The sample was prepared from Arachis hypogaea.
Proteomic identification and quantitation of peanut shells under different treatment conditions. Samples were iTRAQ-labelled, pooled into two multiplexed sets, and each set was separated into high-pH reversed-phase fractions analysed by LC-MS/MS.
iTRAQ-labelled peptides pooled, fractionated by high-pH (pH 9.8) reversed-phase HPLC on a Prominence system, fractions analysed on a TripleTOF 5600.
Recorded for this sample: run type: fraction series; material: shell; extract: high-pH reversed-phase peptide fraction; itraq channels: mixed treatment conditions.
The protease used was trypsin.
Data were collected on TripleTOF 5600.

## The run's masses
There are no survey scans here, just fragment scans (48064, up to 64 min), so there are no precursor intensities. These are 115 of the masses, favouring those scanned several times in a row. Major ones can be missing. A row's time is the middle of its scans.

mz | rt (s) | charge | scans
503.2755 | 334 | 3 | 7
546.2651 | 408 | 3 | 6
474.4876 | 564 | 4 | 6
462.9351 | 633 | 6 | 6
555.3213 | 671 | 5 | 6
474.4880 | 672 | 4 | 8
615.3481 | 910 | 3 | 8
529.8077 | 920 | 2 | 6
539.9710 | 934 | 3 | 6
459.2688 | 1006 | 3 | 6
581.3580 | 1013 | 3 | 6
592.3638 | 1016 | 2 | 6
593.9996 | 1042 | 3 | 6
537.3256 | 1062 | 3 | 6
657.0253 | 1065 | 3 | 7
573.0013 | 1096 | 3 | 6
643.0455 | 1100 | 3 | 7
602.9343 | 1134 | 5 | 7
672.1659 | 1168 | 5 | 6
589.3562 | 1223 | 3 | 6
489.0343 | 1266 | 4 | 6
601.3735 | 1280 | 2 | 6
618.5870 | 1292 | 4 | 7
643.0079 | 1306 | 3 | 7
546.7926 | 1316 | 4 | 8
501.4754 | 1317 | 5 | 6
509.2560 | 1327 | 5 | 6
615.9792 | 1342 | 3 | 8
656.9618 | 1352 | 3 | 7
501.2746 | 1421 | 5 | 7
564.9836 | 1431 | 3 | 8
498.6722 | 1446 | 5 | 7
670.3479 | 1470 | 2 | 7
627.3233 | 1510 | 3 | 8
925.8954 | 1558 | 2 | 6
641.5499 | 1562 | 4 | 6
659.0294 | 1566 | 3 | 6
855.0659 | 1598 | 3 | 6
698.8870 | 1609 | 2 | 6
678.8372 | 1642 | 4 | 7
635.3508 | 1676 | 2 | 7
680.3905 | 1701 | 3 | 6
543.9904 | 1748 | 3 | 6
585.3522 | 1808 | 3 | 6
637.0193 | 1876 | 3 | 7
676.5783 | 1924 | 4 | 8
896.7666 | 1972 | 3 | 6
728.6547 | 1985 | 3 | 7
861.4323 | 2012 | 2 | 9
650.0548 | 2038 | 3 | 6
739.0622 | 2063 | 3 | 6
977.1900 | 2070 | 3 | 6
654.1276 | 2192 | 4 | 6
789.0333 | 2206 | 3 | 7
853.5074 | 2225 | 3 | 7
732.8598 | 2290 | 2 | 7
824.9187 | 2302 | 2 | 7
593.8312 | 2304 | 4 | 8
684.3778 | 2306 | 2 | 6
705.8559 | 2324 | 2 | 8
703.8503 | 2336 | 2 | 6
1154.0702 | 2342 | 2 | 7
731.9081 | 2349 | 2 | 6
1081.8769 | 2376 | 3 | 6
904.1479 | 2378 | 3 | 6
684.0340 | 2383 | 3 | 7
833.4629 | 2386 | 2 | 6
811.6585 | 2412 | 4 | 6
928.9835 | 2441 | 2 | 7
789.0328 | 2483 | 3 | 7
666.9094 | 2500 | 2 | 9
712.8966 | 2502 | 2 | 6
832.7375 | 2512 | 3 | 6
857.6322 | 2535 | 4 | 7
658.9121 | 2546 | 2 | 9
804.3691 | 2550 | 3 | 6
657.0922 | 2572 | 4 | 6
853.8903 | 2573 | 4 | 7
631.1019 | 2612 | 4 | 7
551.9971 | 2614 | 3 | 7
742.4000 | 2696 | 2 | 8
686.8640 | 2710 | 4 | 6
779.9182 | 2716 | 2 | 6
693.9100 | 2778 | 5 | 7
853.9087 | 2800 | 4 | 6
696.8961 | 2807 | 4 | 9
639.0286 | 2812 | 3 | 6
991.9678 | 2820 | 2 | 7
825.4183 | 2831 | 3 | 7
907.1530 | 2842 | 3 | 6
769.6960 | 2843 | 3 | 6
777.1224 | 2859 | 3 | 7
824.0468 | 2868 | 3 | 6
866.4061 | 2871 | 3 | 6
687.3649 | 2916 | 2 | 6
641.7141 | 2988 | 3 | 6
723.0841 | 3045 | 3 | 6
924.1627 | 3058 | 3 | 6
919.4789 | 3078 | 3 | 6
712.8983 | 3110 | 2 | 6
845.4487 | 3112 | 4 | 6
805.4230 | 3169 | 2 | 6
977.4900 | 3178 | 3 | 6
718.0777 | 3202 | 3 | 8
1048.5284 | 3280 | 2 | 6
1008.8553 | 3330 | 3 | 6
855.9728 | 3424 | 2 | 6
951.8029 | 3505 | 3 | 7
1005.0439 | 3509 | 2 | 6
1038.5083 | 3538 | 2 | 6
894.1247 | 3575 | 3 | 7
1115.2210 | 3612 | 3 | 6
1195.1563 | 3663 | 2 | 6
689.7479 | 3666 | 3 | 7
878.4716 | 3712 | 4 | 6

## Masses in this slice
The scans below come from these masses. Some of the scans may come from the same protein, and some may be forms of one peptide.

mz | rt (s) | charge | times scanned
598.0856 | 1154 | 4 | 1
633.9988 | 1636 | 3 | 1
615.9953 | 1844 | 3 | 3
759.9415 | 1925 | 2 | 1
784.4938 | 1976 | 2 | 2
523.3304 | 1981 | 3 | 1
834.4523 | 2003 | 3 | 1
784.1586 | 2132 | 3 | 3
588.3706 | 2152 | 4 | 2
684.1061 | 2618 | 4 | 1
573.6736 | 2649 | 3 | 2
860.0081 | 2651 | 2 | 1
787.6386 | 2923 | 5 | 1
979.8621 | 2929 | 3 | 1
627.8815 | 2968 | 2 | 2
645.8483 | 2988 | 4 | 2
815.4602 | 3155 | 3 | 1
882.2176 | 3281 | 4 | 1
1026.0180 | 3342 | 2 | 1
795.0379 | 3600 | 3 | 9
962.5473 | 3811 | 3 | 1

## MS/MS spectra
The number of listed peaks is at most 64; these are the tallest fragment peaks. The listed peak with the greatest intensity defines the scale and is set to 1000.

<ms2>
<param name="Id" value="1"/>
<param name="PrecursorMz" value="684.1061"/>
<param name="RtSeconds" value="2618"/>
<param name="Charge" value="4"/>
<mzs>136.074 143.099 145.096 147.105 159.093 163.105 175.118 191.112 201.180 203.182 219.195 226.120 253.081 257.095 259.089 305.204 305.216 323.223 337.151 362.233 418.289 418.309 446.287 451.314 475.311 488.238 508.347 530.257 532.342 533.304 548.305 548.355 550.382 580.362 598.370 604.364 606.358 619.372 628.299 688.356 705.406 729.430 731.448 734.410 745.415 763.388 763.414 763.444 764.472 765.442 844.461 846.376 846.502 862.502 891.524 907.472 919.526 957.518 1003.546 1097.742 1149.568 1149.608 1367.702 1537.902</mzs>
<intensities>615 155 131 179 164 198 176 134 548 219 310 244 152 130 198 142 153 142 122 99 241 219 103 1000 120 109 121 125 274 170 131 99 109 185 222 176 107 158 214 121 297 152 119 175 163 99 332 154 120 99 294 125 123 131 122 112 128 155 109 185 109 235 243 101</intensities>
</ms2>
Peptide: [iTRAQ8plex]-LNSSGVDGDPQSDSLIDMFK[iTRAQ8plex] (good)
Fragment matches: b1+ = 418.289, y1+ = 451.314, b2+ = 532.342, b3+ = 619.372, y3+ = 729.430, b5-H2O+ = 745.415, b5+ = 763.414, y4+ = 844.461, b6+ = 862.502, b9+ = 1149.568

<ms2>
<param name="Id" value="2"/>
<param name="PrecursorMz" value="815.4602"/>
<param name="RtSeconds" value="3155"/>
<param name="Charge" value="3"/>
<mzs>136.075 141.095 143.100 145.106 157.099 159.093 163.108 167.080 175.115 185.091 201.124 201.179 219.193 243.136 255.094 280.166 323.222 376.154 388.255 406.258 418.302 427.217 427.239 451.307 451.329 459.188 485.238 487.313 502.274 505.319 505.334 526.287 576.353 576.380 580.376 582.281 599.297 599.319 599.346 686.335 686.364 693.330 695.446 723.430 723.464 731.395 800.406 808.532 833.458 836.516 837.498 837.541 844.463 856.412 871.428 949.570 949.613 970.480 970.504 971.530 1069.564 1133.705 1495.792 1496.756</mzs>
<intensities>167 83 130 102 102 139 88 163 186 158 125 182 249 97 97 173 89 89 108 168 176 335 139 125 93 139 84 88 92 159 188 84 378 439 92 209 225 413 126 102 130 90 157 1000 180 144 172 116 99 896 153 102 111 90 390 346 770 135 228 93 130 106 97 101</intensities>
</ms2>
Peptide: [iTRAQ8plex]-TVAFLLPSIEVVANSPPTER (firm)
Fragment matches: int(SI) = 201.124, int(IE) = 243.136, b1+ = 406.258, y8-H2O++ = 427.217, y4-NH3+ = 485.238, b2-H2O+ = 487.313, y4+ = 502.274, b2+ = 505.334, y10-H2O++ = 526.287, b3+ = 576.380, y5-NH3+ = 582.281, y5+ = 599.319, y6+ = 686.335, a4+ = 695.446, b4+ = 723.430, y7+ = 800.406, a5+ = 808.532, b5+ = 836.516, y8+ = 871.428, b6+ = 949.613, y9+ = 970.504, y10+ = 1069.564, b8+ = 1133.705, y14+ = 1495.792

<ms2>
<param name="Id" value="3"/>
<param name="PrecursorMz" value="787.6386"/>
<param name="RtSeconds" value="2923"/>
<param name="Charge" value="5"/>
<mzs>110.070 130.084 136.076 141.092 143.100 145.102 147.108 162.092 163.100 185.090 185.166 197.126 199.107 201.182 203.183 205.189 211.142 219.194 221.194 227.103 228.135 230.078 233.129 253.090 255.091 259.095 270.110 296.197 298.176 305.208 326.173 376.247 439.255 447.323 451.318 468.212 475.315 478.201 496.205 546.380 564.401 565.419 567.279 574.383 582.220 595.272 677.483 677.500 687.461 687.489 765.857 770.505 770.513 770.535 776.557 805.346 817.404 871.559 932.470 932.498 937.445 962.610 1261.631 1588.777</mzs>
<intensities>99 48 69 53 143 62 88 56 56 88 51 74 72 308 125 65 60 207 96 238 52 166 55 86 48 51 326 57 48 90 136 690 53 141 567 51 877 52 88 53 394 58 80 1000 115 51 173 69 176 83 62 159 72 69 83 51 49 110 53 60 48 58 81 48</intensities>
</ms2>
Peptide: [iTRAQ8plex]-AVVITTPGDPEVLQLHDVDDPLINDGEVLIK[iTRAQ8plex] at M+1 (fair); [iTRAQ8plex]-AVVITTPGDPEVLQLHDVDDPLIN[Deamidated]DGEVLIK[iTRAQ8plex] (speculative)
The extra dalton could be deamidation or an isotope peak.
Fragment matches under the best match: immonium H = 110.070, int(TP) = 199.107, int(PL) = 211.142, int(PE) = 227.103, int(IN) = 228.135, int(ND) = 230.078, int(HD) = 253.090, cleaved tag = 305.208, b1+ = 376.247, int(PEVL) = 439.255, a2+ = 447.323, y1+ = 451.318, b2+ = 475.315, a3+ = 546.380, y2+ = 564.401, b3+ = 574.383, int(PGDPEV) = 595.272, y3+ = 677.483, b4+ = 687.461, b5-H2O+ = 770.505, y4+ = 776.557, b6-H2O+ = 871.559, y6+ = 962.610

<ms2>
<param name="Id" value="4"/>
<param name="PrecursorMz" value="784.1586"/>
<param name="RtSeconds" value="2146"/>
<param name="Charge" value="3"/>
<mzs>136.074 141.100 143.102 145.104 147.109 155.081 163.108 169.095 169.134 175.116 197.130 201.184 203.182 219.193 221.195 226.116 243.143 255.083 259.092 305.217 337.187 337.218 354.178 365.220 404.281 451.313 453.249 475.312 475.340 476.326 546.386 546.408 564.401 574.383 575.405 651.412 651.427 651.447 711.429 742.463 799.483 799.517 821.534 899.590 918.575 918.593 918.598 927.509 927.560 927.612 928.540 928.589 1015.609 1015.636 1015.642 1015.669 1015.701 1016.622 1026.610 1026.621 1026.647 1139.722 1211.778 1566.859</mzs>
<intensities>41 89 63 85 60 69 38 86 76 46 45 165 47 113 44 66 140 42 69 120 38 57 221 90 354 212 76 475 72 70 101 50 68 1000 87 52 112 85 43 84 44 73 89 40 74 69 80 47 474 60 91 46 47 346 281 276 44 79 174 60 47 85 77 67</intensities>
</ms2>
Peptide: [iTRAQ8plex]-VAVPAGQVLPVPPGISLK[iTRAQ8plex] (firm)
Fragment matches: int(PA-CO) = 141.100, int(PG) = 155.081, int(PA) = 169.095, int(VP-CO) = 169.134, int(VP) = 197.130, int(PAG) = 226.116, int(PAGQ) = 354.178, b1+ = 404.281, y1+ = 451.313, b2+ = 475.312, a3+ = 546.386, y2+ = 564.401, b3+ = 574.383, y3+ = 651.427, b5+ = 742.463, b6+ = 799.483, y5+ = 821.534, y6+ = 918.593, b7+ = 927.560, y7+ = 1015.642, b8+ = 1026.621, b9+ = 1139.722, y9+ = 1211.778

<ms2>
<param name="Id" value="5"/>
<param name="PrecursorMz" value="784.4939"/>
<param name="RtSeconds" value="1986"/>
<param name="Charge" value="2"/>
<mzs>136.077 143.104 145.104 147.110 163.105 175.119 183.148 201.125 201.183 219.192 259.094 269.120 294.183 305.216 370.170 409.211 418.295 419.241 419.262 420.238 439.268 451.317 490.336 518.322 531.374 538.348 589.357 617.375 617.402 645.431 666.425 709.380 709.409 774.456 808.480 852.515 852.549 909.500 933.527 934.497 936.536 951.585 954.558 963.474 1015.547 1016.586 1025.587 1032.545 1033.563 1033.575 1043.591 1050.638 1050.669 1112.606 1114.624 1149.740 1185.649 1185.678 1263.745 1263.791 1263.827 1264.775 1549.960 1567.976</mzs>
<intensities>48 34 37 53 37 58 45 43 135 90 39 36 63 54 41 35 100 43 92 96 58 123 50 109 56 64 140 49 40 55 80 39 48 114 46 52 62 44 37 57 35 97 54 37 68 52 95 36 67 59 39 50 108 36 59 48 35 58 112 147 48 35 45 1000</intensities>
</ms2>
Peptide: [iTRAQ8plex]-NVVVSVPLPALR (firm)
Fragment matches: y1+ = 175.119, b1+ = 419.262, y4-NH3+ = 439.268, a2+ = 490.336, b2+ = 518.322, b3+ = 617.402, y6+ = 666.425, y8+ = 852.515, y9+ = 951.585, y10+ = 1050.669, y11+ = 1149.740, b10-NH3+ = 1263.745, parent+ = 1567.976

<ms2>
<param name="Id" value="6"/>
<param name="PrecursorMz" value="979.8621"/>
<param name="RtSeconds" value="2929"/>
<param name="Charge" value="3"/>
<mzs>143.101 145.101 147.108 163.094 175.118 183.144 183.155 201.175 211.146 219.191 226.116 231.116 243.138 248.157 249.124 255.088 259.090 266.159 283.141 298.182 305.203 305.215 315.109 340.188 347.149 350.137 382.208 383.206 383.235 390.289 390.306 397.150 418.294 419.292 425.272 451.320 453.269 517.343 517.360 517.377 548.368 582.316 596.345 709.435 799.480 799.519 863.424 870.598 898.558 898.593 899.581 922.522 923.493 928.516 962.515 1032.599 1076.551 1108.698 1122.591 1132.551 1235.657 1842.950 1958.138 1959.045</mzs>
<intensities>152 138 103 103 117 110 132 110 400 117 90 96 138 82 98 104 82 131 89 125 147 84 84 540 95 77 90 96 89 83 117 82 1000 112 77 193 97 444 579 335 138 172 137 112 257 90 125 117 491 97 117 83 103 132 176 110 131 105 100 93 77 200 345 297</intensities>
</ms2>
Peptide: [iTRAQ8plex]-LDDGSAVNMSVPIVLAIDDEQK[iTRAQ8plex] (good)
Fragment matches: a1+ = 390.306, b1+ = 418.294, y1+ = 451.320, b6+ = 863.424, y14-H2O++ = 922.522, b7+ = 962.515, b8+ = 1076.551, y7+ = 1122.591, y8+ = 1235.657, y15-NH3+ = 1959.045

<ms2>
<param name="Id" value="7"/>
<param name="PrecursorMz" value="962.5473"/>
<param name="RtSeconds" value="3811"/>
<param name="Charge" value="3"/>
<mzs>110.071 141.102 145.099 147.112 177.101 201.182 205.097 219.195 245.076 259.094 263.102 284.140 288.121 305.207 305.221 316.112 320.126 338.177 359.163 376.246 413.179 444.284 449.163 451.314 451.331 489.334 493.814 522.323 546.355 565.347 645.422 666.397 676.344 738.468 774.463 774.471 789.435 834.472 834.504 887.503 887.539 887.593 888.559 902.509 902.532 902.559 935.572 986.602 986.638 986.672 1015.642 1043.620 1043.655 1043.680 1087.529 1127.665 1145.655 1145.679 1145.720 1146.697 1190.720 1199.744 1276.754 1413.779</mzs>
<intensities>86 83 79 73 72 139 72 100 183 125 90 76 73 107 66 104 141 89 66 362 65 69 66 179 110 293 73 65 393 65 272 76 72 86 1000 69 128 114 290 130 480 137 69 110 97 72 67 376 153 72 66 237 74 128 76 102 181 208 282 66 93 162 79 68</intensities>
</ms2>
Peptide: [iTRAQ8plex]-EGQGILLLAPWEEFFLSTVK[iTRAQ8plex] (good)
Fragment matches: y1+ = 451.314, b4+ = 676.344, y4+ = 738.468, b5+ = 789.435, y5-NH3+ = 834.504, b6+ = 902.532, y7-H2O+ = 1127.665, y7+ = 1145.679, b9+ = 1199.744
Probable co-eluting peptide: [iTRAQ8plex]-AIGVELVGFDEAIATADFISLHMPLTPATNK[iTRAQ8plex] (4+, m/z 963.28): b2+ = 489.334, b3+ = 546.355, b4+ = 645.422, b5+ = 774.463, b6+ = 887.539, y10+ = 1413.779

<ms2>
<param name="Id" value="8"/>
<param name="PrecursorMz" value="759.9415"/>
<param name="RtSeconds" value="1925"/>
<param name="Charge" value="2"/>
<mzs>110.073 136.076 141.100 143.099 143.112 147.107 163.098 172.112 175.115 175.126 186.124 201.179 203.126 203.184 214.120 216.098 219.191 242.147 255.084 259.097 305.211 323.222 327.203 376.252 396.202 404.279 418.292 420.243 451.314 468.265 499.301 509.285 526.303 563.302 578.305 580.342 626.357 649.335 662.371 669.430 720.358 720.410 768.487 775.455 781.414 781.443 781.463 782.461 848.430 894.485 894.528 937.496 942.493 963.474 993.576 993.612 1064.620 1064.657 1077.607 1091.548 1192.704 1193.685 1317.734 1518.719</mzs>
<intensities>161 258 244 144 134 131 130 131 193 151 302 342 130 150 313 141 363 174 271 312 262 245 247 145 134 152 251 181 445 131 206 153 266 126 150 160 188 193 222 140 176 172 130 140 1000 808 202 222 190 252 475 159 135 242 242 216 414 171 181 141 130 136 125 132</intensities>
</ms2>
Peptide: none found

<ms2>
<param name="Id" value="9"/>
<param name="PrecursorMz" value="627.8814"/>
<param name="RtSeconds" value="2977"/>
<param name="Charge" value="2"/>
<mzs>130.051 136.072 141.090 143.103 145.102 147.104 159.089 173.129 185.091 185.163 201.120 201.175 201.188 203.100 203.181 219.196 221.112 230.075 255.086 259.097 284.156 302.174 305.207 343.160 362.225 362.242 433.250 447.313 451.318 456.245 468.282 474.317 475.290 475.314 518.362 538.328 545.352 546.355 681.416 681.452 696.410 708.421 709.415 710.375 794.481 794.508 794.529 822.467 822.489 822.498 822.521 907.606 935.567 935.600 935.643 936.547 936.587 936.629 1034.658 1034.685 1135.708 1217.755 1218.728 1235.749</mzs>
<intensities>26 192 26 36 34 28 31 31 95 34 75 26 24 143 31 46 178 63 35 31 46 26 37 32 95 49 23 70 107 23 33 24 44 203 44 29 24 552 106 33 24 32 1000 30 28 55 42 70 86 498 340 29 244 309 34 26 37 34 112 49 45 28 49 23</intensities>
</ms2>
Peptide: [iTRAQ8plex]-GLAYLLVTT (good)
Fragment matches: y2-H2O+ = 203.100, y2+ = 221.112, y3-H2O+ = 302.174, b2+ = 475.314, a3+ = 518.362, b3+ = 546.355, b4+ = 709.415, a5+ = 794.508, b5+ = 822.498, b6+ = 935.600, b7+ = 1034.658, b8+ = 1135.708

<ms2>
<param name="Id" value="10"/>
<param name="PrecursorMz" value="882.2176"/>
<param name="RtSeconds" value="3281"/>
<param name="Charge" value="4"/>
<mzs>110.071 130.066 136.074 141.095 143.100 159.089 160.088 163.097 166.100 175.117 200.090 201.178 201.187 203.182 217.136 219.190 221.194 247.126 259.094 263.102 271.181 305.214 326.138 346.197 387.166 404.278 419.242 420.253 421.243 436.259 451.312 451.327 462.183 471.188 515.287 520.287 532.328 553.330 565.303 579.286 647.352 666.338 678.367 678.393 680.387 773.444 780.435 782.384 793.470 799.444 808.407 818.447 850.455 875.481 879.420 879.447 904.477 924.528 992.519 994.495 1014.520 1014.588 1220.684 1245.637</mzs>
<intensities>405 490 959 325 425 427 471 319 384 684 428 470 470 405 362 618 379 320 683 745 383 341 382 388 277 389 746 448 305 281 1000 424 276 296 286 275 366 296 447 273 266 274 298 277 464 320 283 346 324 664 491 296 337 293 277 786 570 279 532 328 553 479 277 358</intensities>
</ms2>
Peptide: [iTRAQ8plex]-SQSSNALLDYLLSLNHQGENLMINDK[iTRAQ8plex] (good)
Fragment matches: immonium H = 110.071, immonium Y = 136.074, cleaved tag = 305.214, y1+ = 451.312, y3+ = 680.387, y4+ = 793.470, b5+ = 808.407, b6+ = 879.447, b7+ = 992.519

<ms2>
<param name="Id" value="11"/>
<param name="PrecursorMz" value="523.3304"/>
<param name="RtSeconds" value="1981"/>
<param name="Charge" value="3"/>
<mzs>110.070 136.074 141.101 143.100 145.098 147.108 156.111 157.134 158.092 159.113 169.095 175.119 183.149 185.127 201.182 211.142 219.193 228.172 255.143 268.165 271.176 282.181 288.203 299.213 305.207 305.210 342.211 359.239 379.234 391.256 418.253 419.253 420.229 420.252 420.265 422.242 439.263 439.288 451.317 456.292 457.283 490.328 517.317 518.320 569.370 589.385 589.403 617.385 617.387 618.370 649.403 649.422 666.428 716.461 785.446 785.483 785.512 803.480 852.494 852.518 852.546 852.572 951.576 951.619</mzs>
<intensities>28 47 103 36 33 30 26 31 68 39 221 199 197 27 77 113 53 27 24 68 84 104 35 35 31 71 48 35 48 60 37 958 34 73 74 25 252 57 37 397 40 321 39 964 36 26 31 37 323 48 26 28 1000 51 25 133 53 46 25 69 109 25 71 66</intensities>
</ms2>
The same neutral mass as scan 5, at another charge and at about the same time. Recurring here: that scan's b1+, b2+, b3+, y1+, y6+ and y8+.
Peptide: [iTRAQ8plex]-NVVVSVPLPALR (firm)
Fragment matches: int(PA-CO) = 141.101, int(AL-CO) = 157.134, y1-NH3+ = 158.092, int(PA) = 169.095, y1+ = 175.119, int(PL-CO) = 183.149, int(AL) = 185.127, int(PL) = 211.142, y2-NH3+ = 271.176, int(LPA) = 282.181, y2+ = 288.203, cleaved tag = 305.210, y3-NH3+ = 342.211, y3+ = 359.239, int(PLPA) = 379.234, a1+ = 391.256, y8-NH3++ = 418.253, b1+ = 419.253, y4-NH3+ = 439.263, y4+ = 456.292, a2+ = 490.328, y10-NH3++ = 517.317, b2+ = 518.320, y5+ = 569.370, a3+ = 589.403, b3+ = 617.387, y6-NH3+ = 649.403, y6+ = 666.428, b4+ = 716.461, b5-H2O+ = 785.483, b5+ = 803.480, y8+ = 852.518

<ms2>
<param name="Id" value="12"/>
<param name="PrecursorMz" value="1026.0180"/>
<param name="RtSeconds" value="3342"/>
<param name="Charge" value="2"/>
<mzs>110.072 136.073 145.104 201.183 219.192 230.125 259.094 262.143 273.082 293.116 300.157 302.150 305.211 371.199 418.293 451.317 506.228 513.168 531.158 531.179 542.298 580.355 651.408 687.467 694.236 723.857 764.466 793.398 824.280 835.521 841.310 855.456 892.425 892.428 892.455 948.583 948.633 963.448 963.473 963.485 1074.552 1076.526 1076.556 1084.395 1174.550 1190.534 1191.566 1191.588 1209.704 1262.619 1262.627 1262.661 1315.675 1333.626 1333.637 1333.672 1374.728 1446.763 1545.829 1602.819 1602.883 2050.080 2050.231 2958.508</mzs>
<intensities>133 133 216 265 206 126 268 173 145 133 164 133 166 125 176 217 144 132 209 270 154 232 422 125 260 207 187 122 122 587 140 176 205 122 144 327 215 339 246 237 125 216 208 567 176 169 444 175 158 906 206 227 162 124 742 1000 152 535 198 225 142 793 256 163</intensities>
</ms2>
Peptide: [iTRAQ8plex]-TENQDAIDAAIVGMLAD (firm)
Fragment matches: y3-H2O+ = 300.157, cleaved tag = 305.211, y5+ = 506.228, b5+ = 892.428, b6+ = 963.473, b7+ = 1076.556, b8-NH3+ = 1174.550, b8+ = 1191.588, b9+ = 1262.619, b10+ = 1333.637, b11+ = 1446.763, b12+ = 1545.829, b13+ = 1602.819

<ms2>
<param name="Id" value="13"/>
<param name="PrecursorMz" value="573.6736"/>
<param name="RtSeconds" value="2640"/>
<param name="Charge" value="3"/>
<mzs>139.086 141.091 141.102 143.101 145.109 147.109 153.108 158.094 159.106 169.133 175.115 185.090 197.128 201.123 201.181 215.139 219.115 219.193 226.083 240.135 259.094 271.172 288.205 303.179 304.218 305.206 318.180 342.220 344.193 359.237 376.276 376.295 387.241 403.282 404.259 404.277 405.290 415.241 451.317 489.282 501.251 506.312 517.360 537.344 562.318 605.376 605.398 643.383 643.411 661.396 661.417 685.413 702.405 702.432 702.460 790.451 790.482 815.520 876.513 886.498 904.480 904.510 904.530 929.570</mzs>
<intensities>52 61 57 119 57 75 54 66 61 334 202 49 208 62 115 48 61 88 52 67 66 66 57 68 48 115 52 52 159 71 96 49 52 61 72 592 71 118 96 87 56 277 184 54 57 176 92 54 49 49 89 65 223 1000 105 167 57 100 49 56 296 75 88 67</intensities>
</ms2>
Peptide: [iTRAQ8plex]-VLGSENLPVFALR (firm)
Fragment matches: y1-NH3+ = 158.094, int(PV-CO) = 169.133, int(PV) = 197.128, int(FA) = 219.115, y2-NH3+ = 271.172, y2+ = 288.205, int(VFA) = 318.180, y3-NH3+ = 342.220, y3+ = 359.237, b1+ = 404.277, y4-NH3+ = 489.282, y4+ = 506.312, b2+ = 517.360, y5+ = 605.376, b4-H2O+ = 643.411, b4+ = 661.417, y6-NH3+ = 685.413, y6+ = 702.432, b5+ = 790.451, y7+ = 815.520, a6+ = 876.513, b6-H2O+ = 886.498, b6+ = 904.510, y8+ = 929.570

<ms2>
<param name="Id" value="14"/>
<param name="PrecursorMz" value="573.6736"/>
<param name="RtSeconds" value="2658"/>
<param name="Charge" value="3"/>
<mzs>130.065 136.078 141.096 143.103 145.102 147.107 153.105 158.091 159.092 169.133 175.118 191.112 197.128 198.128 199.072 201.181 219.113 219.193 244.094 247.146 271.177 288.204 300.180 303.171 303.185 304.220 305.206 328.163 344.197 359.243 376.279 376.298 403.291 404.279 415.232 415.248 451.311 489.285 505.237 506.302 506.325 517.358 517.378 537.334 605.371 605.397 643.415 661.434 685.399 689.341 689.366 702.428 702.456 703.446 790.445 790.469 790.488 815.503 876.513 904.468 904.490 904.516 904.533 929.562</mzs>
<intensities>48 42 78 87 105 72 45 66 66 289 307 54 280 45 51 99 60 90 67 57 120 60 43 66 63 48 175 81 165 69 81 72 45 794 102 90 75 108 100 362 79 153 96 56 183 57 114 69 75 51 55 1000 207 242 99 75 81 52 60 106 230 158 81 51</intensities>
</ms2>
The same precursor as scan 13 and at about the same time. The peaks in common include scan 13's b6+, y2+, y3+, y4+, y5+, y6+, y7+ and y8+.
Peptide: [iTRAQ8plex]-VLGSENLPVFALR (firm)
Fragment matches: y1-NH3+ = 158.091, int(PV-CO) = 169.133, y1+ = 175.118, int(PV) = 197.128, int(FA) = 219.113, int(EN) = 244.094, y2-NH3+ = 271.177, y2+ = 288.204, int(PVF) = 344.197, y3+ = 359.243, a1+ = 376.279, b1+ = 404.279, int(PVFA) = 415.232, y4-NH3+ = 489.285, y4+ = 506.302, b2+ = 517.358, y5+ = 605.371, b4-H2O+ = 643.415, y6-NH3+ = 685.399, y6+ = 702.428, b5+ = 790.469, y7+ = 815.503, b6+ = 904.516, y8+ = 929.562

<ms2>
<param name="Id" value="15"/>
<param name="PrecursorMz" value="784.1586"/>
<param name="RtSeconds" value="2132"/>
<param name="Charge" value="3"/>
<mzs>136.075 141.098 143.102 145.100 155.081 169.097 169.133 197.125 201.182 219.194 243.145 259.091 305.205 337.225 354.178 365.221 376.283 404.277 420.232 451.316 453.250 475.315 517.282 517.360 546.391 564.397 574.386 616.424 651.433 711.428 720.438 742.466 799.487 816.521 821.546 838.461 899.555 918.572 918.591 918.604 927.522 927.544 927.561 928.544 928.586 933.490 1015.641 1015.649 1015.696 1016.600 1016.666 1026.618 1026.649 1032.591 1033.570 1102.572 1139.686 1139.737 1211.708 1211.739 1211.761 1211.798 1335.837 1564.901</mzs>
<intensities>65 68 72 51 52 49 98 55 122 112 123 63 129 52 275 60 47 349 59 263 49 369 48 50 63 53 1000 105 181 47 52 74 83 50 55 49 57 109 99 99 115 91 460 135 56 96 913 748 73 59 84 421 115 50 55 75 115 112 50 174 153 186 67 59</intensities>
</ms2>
The same precursor as scan 4 and at about the same time. Recurring here: that scan's b8+, y1+, y2+, y3+, y5+, y6+, y7+ and y9+.
Peptide: [iTRAQ8plex]-VAVPAGQVLPVPPGISLK[iTRAQ8plex] (firm)
Fragment matches: int(PG) = 155.081, int(PA) = 169.097, int(PAGQ) = 354.178, a1+ = 376.283, b1+ = 404.277, y1+ = 451.316, b2+ = 475.315, a3+ = 546.391, y2+ = 564.397, b3+ = 574.386, y3+ = 651.433, b5+ = 742.466, b6+ = 799.487, y5+ = 821.546, a7+ = 899.555, y6+ = 918.591, b7+ = 927.561, y7+ = 1015.649, b8+ = 1026.618, b9+ = 1139.686, y9+ = 1211.761, b11+ = 1335.837

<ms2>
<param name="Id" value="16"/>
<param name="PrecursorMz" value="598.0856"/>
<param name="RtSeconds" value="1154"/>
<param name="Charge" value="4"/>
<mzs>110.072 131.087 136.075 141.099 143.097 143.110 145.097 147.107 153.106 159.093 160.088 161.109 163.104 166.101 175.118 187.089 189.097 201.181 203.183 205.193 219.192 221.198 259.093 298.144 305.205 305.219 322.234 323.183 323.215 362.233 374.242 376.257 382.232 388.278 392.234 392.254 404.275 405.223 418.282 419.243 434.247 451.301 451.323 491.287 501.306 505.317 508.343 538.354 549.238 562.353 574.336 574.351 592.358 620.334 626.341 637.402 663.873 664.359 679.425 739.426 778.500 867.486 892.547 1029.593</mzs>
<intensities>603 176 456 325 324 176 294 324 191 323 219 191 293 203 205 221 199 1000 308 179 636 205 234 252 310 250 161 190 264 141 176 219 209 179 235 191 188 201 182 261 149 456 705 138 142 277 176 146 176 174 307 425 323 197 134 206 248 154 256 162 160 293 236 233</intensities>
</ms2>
Peptide: [iTRAQ8plex]-SISFQPVPAEHNVVEK[iTRAQ8plex] (firm)
Fragment matches: immonium H = 110.072, y1+ = 451.323, int(PAEHN) = 549.238, y2-H2O+ = 562.353, b3-H2O+ = 574.351, b3+ = 592.358, y9++ = 663.873, y3+ = 679.425, b4+ = 739.426, y4+ = 778.500, b5+ = 867.486, y5+ = 892.547, y6+ = 1029.593

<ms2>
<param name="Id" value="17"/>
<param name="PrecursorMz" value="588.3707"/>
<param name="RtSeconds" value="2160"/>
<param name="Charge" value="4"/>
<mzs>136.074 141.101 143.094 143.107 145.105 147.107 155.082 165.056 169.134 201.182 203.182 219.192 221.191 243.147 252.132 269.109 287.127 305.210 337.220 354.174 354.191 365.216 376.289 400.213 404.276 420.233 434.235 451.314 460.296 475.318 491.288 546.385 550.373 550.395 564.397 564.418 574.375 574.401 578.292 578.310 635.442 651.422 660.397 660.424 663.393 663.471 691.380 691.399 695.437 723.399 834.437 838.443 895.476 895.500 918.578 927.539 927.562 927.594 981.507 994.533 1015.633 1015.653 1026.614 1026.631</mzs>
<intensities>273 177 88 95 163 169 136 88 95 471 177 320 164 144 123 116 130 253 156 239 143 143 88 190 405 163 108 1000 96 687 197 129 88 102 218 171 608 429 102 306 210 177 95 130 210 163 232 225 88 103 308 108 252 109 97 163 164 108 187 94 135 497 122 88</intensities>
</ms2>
Same neutral mass as scan 4, at another charge and at about the same time. Recurring here: that scan's b3+, b7+, b8+, y1+, y2+, y3+, y6+ and y7+.
Peptide: [iTRAQ8plex]-VAVPAGQVLPVPPGISLK[iTRAQ8plex] (firm)
Fragment matches: int(PPG) = 252.132, cleaved tag = 305.210, int(PAGQ) = 354.174, int(PPGI) = 365.216, a1+ = 376.289, b1+ = 404.276, y1+ = 451.314, b2+ = 475.318, a3+ = 546.385, y2+ = 564.397, b3+ = 574.375, y3+ = 651.422, y6+ = 918.578, b7+ = 927.562, y7+ = 1015.653, b8+ = 1026.631

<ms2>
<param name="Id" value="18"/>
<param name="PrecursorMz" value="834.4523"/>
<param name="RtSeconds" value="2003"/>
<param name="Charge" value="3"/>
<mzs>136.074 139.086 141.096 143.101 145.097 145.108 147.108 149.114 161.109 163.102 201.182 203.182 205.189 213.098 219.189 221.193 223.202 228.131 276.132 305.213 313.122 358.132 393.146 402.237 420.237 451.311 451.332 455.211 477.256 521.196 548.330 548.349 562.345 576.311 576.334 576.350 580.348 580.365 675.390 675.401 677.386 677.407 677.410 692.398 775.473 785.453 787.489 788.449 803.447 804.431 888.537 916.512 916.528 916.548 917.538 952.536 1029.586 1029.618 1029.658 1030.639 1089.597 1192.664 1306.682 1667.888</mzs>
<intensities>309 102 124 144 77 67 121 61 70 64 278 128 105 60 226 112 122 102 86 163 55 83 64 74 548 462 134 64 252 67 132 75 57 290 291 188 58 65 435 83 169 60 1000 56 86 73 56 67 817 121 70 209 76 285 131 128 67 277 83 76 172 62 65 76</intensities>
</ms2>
Peptide: [iTRAQ8plex]-N[Deamidated]GVVQLIYN[Deamidated]NQFQPEK[iTRAQ8plex] (speculative); [iTRAQ8plex]-N[Deamidated]GVVQLIYNN[Deamidated]QFQPEK[iTRAQ8plex] (speculative); [iTRAQ8plex]-N[Deamidated]GVVQLIYNNQ[Deamidated]FQPEK[iTRAQ8plex] (speculative); [iTRAQ8plex]-N[Deamidated]GVVQLIYNNQFQPEK[iTRAQ8plex] at M+1 (speculative)
Fragment matches under the best match: immonium Y = 136.074, int(VQ) = 228.131, int(QF) = 276.132, cleaved tag = 305.213, int(N[Deamidated]NQ) = 358.132, b1+ = 420.237, y1+ = 451.311, b2+ = 477.256, int(YN[Deamidated]NQ) = 521.196, a3+ = 548.330, y2-H2O+ = 562.345, b3+ = 576.334, y2+ = 580.365, b4+ = 675.401, y3+ = 677.410, b5-H2O+ = 785.453, y4-NH3+ = 788.449, b5+ = 803.447, a6+ = 888.537, b6+ = 916.548, y5+ = 952.536, b7+ = 1029.618, b8+ = 1192.664

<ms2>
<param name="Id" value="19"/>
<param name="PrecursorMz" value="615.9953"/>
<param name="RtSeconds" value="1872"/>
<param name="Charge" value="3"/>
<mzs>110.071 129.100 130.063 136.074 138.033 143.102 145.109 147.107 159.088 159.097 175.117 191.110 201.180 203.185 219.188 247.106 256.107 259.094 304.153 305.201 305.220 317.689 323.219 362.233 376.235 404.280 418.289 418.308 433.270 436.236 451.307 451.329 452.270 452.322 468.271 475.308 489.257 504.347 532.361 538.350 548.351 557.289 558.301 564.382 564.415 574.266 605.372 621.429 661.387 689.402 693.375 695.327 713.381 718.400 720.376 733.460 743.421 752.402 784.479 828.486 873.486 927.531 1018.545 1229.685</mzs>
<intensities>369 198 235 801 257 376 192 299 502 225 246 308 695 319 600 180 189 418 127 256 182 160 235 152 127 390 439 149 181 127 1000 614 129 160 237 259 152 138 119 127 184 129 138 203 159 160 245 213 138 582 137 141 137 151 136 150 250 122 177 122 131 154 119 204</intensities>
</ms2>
Peptide: no reliable match

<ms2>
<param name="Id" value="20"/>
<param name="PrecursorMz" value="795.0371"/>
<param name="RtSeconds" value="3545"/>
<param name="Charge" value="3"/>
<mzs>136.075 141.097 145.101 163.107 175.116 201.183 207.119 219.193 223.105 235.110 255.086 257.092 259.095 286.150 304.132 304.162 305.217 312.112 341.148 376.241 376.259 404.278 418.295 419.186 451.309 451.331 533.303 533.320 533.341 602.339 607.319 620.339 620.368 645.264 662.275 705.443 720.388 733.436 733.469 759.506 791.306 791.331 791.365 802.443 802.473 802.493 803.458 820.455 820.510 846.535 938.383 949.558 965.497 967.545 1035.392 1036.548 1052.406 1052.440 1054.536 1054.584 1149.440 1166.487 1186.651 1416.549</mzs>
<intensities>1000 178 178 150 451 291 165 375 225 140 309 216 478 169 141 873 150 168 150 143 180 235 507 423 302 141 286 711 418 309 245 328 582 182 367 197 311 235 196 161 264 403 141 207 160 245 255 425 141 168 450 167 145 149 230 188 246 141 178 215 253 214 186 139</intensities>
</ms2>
Peptide: none found

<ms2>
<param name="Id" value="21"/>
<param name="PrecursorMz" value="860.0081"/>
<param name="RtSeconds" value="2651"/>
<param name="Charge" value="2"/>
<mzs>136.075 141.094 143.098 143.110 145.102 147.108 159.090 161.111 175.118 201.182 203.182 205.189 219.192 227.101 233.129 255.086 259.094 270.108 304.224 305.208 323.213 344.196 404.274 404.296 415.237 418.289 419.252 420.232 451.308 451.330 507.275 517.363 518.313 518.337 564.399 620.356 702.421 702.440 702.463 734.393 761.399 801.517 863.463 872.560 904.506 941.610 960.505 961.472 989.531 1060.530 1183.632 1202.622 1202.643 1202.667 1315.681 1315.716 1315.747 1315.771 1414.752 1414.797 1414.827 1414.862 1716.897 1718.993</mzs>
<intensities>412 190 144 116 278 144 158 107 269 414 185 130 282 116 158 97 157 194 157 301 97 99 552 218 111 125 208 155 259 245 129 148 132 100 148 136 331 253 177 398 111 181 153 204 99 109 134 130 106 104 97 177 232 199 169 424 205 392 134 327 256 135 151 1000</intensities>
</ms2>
Same neutral mass as scan 13, in a different charge state and at about the same time. Shared peaks include that scan's b1+, b2+, b6+ and y6+.
Peptide: [iTRAQ8plex]-VLGSENLPVFALR (good)
Fragment matches: y1+ = 175.118, b1+ = 404.274, b2+ = 517.363, y6+ = 702.421, b6+ = 904.506, y11+ = 1202.643, y12+ = 1315.747, b11-NH3+ = 1414.797, parent+ = 1718.993

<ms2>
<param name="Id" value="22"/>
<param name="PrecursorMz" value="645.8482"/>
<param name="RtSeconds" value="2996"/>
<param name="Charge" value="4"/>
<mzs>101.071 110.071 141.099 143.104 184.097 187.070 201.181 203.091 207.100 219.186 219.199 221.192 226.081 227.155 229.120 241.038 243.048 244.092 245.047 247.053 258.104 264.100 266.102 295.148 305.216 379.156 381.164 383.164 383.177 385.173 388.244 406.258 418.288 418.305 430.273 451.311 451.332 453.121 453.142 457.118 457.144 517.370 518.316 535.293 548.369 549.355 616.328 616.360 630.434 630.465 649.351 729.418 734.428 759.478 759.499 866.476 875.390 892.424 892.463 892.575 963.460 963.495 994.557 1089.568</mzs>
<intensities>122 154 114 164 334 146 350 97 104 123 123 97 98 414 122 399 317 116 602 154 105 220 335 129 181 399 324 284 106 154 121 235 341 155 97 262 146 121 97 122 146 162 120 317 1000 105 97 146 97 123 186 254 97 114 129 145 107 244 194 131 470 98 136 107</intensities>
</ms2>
Peptide: [iTRAQ8plex]-TENQDAIDAAIVGMLADPK[iTRAQ8plex] (good)
Fragment matches: immonium Q = 101.071, int(DAA) = 258.104, b1+ = 406.258, y1+ = 451.311, b2+ = 535.293, y2+ = 548.369, b3+ = 649.351, y4+ = 734.428, b5-NH3+ = 875.390, b5+ = 892.424, b6+ = 963.460

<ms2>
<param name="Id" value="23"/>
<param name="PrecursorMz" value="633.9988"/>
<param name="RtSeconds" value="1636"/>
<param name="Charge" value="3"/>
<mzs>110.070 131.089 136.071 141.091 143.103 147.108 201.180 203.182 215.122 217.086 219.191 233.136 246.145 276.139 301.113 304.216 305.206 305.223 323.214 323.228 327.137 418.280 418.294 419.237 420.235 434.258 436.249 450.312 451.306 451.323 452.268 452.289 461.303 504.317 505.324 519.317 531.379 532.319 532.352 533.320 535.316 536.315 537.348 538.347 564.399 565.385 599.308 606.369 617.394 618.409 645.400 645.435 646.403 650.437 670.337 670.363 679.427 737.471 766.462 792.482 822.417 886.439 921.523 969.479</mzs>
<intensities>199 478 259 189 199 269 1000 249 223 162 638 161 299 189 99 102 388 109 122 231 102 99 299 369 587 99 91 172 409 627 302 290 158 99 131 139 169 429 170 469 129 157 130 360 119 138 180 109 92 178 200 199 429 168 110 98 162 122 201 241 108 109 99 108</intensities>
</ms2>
Peptide: [iTRAQ8plex]-FM[Oxidation]ATDTFSDLK[iTRAQ8plex] (good)
Fragment matches: y1+ = 451.323, b1+ = 452.289, y2+ = 564.399, b2+ = 599.308, b3+ = 670.363, y3+ = 679.427, y4+ = 766.462, b5+ = 886.439, b6-H2O+ = 969.479

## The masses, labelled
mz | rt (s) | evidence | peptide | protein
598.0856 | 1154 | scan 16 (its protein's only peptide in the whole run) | [iTRAQ8plex]-SISFQPVPAEHNVVEK[iTRAQ8plex] | Beta-galactosidase (A0A444YGA2) (rests on one peptide)
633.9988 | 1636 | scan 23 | [iTRAQ8plex]-FM[Oxidation]ATDTFSDLK[iTRAQ8plex] | Coatomer subunit delta (A0A445BEC7)
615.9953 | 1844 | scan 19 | unassigned | -
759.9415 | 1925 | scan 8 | unassigned | -
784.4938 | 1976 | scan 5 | [iTRAQ8plex]-NVVVSVPLPALR | Coatomer subunit delta (A0A445BEC7)
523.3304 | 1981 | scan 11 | [iTRAQ8plex]-NVVVSVPLPALR | Coatomer subunit delta (A0A445BEC7)
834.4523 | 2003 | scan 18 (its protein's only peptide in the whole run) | [iTRAQ8plex]-N[Deamidated]GVVQLIYN[Deamidated]NQFQPEK[iTRAQ8plex] (modification uncertain) | Peroxiredoxin Q, chloroplastic (A0A445A145) (rests on one peptide)
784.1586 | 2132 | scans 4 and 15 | [iTRAQ8plex]-VAVPAGQVLPVPPGISLK[iTRAQ8plex] | Enoyl reductase (ER) domain-containing protein (A0A444WY58)
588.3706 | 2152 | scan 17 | [iTRAQ8plex]-VAVPAGQVLPVPPGISLK[iTRAQ8plex] | Enoyl reductase (ER) domain-containing protein (A0A444WY58)
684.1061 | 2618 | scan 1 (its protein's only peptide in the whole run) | [iTRAQ8plex]-LNSSGVDGDPQSDSLIDMFK[iTRAQ8plex] | Uncharacterized protein (A0A445CFT0) (rests on one peptide)
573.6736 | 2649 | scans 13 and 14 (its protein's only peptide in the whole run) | [iTRAQ8plex]-VLGSENLPVFALR | K Homology domain-containing protein (A0A444YGL4) (rests on one peptide)
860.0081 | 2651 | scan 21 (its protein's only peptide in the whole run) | [iTRAQ8plex]-VLGSENLPVFALR | K Homology domain-containing protein (A0A444YGL4) (rests on one peptide)
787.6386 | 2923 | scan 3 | [iTRAQ8plex]-AVVITTPGDPEVLQLHDVDDPLINDGEVLIK[iTRAQ8plex] at M+1 (uncertain) | Enoyl reductase (ER) domain-containing protein (A0A444WY58)
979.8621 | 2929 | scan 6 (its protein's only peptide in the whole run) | [iTRAQ8plex]-LDDGSAVNMSVPIVLAIDDEQK[iTRAQ8plex] | sulfate adenylyltransferase (A0A445BFS0) (rests on one peptide)
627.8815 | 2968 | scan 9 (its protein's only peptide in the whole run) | [iTRAQ8plex]-GLAYLLVTT | Dolichol-phosphate mannosyltransferase subunit 1 (A0A445BKZ3) (rests on one peptide)
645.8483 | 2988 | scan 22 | [iTRAQ8plex]-TENQDAIDAAIVGMLADPK[iTRAQ8plex] | Plasma membrane ATPase (A0A445DHT1)
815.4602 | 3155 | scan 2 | [iTRAQ8plex]-TVAFLLPSIEVVANSPPTER | ATP-dependent RNA helicase (A0A445C1K7)
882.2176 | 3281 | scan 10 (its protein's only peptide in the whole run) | [iTRAQ8plex]-SQSSNALLDYLLSLNHQGENLMINDK[iTRAQ8plex] | Sucrose synthase (A0A444Z1T8) (rests on one peptide)
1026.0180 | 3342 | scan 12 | [iTRAQ8plex]-TENQDAIDAAIVGMLAD | Plasma membrane ATPase (A0A445DHT1)
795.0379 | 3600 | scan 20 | unassigned | -
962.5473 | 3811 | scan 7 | [iTRAQ8plex]-EGQGILLLAPWEEFFLSTVK[iTRAQ8plex] | ATP-dependent RNA helicase (A0A445C1K7)

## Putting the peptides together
- Scans 2 and 7: 2 peptides of ATP-dependent RNA helicase (Ahy_A08g041084, A0A445C1K7). These scans cover residues 308-327 and 612-631 of its 725 residues.
- Scans 3, 4, 15 and 17: 2 peptides of Enoyl reductase (ER) domain-containing protein (Ahy_B10g100987, A0A444WY58). These scans cover residues 46-76 and 463-480 of its 690 residues.
- Scans 5, 11 and 23: 2 peptides of Coatomer subunit delta (Ahy_A09g041969, A0A445BEC7). These scans cover residues 423-434 and 490-500 of its 529 residues.
- Scans 12 and 22: 2 peptides of Plasma membrane ATPase (Ahy_A04g020463, A0A445DHT1). These scans cover residues 374-392 of its 955 residues.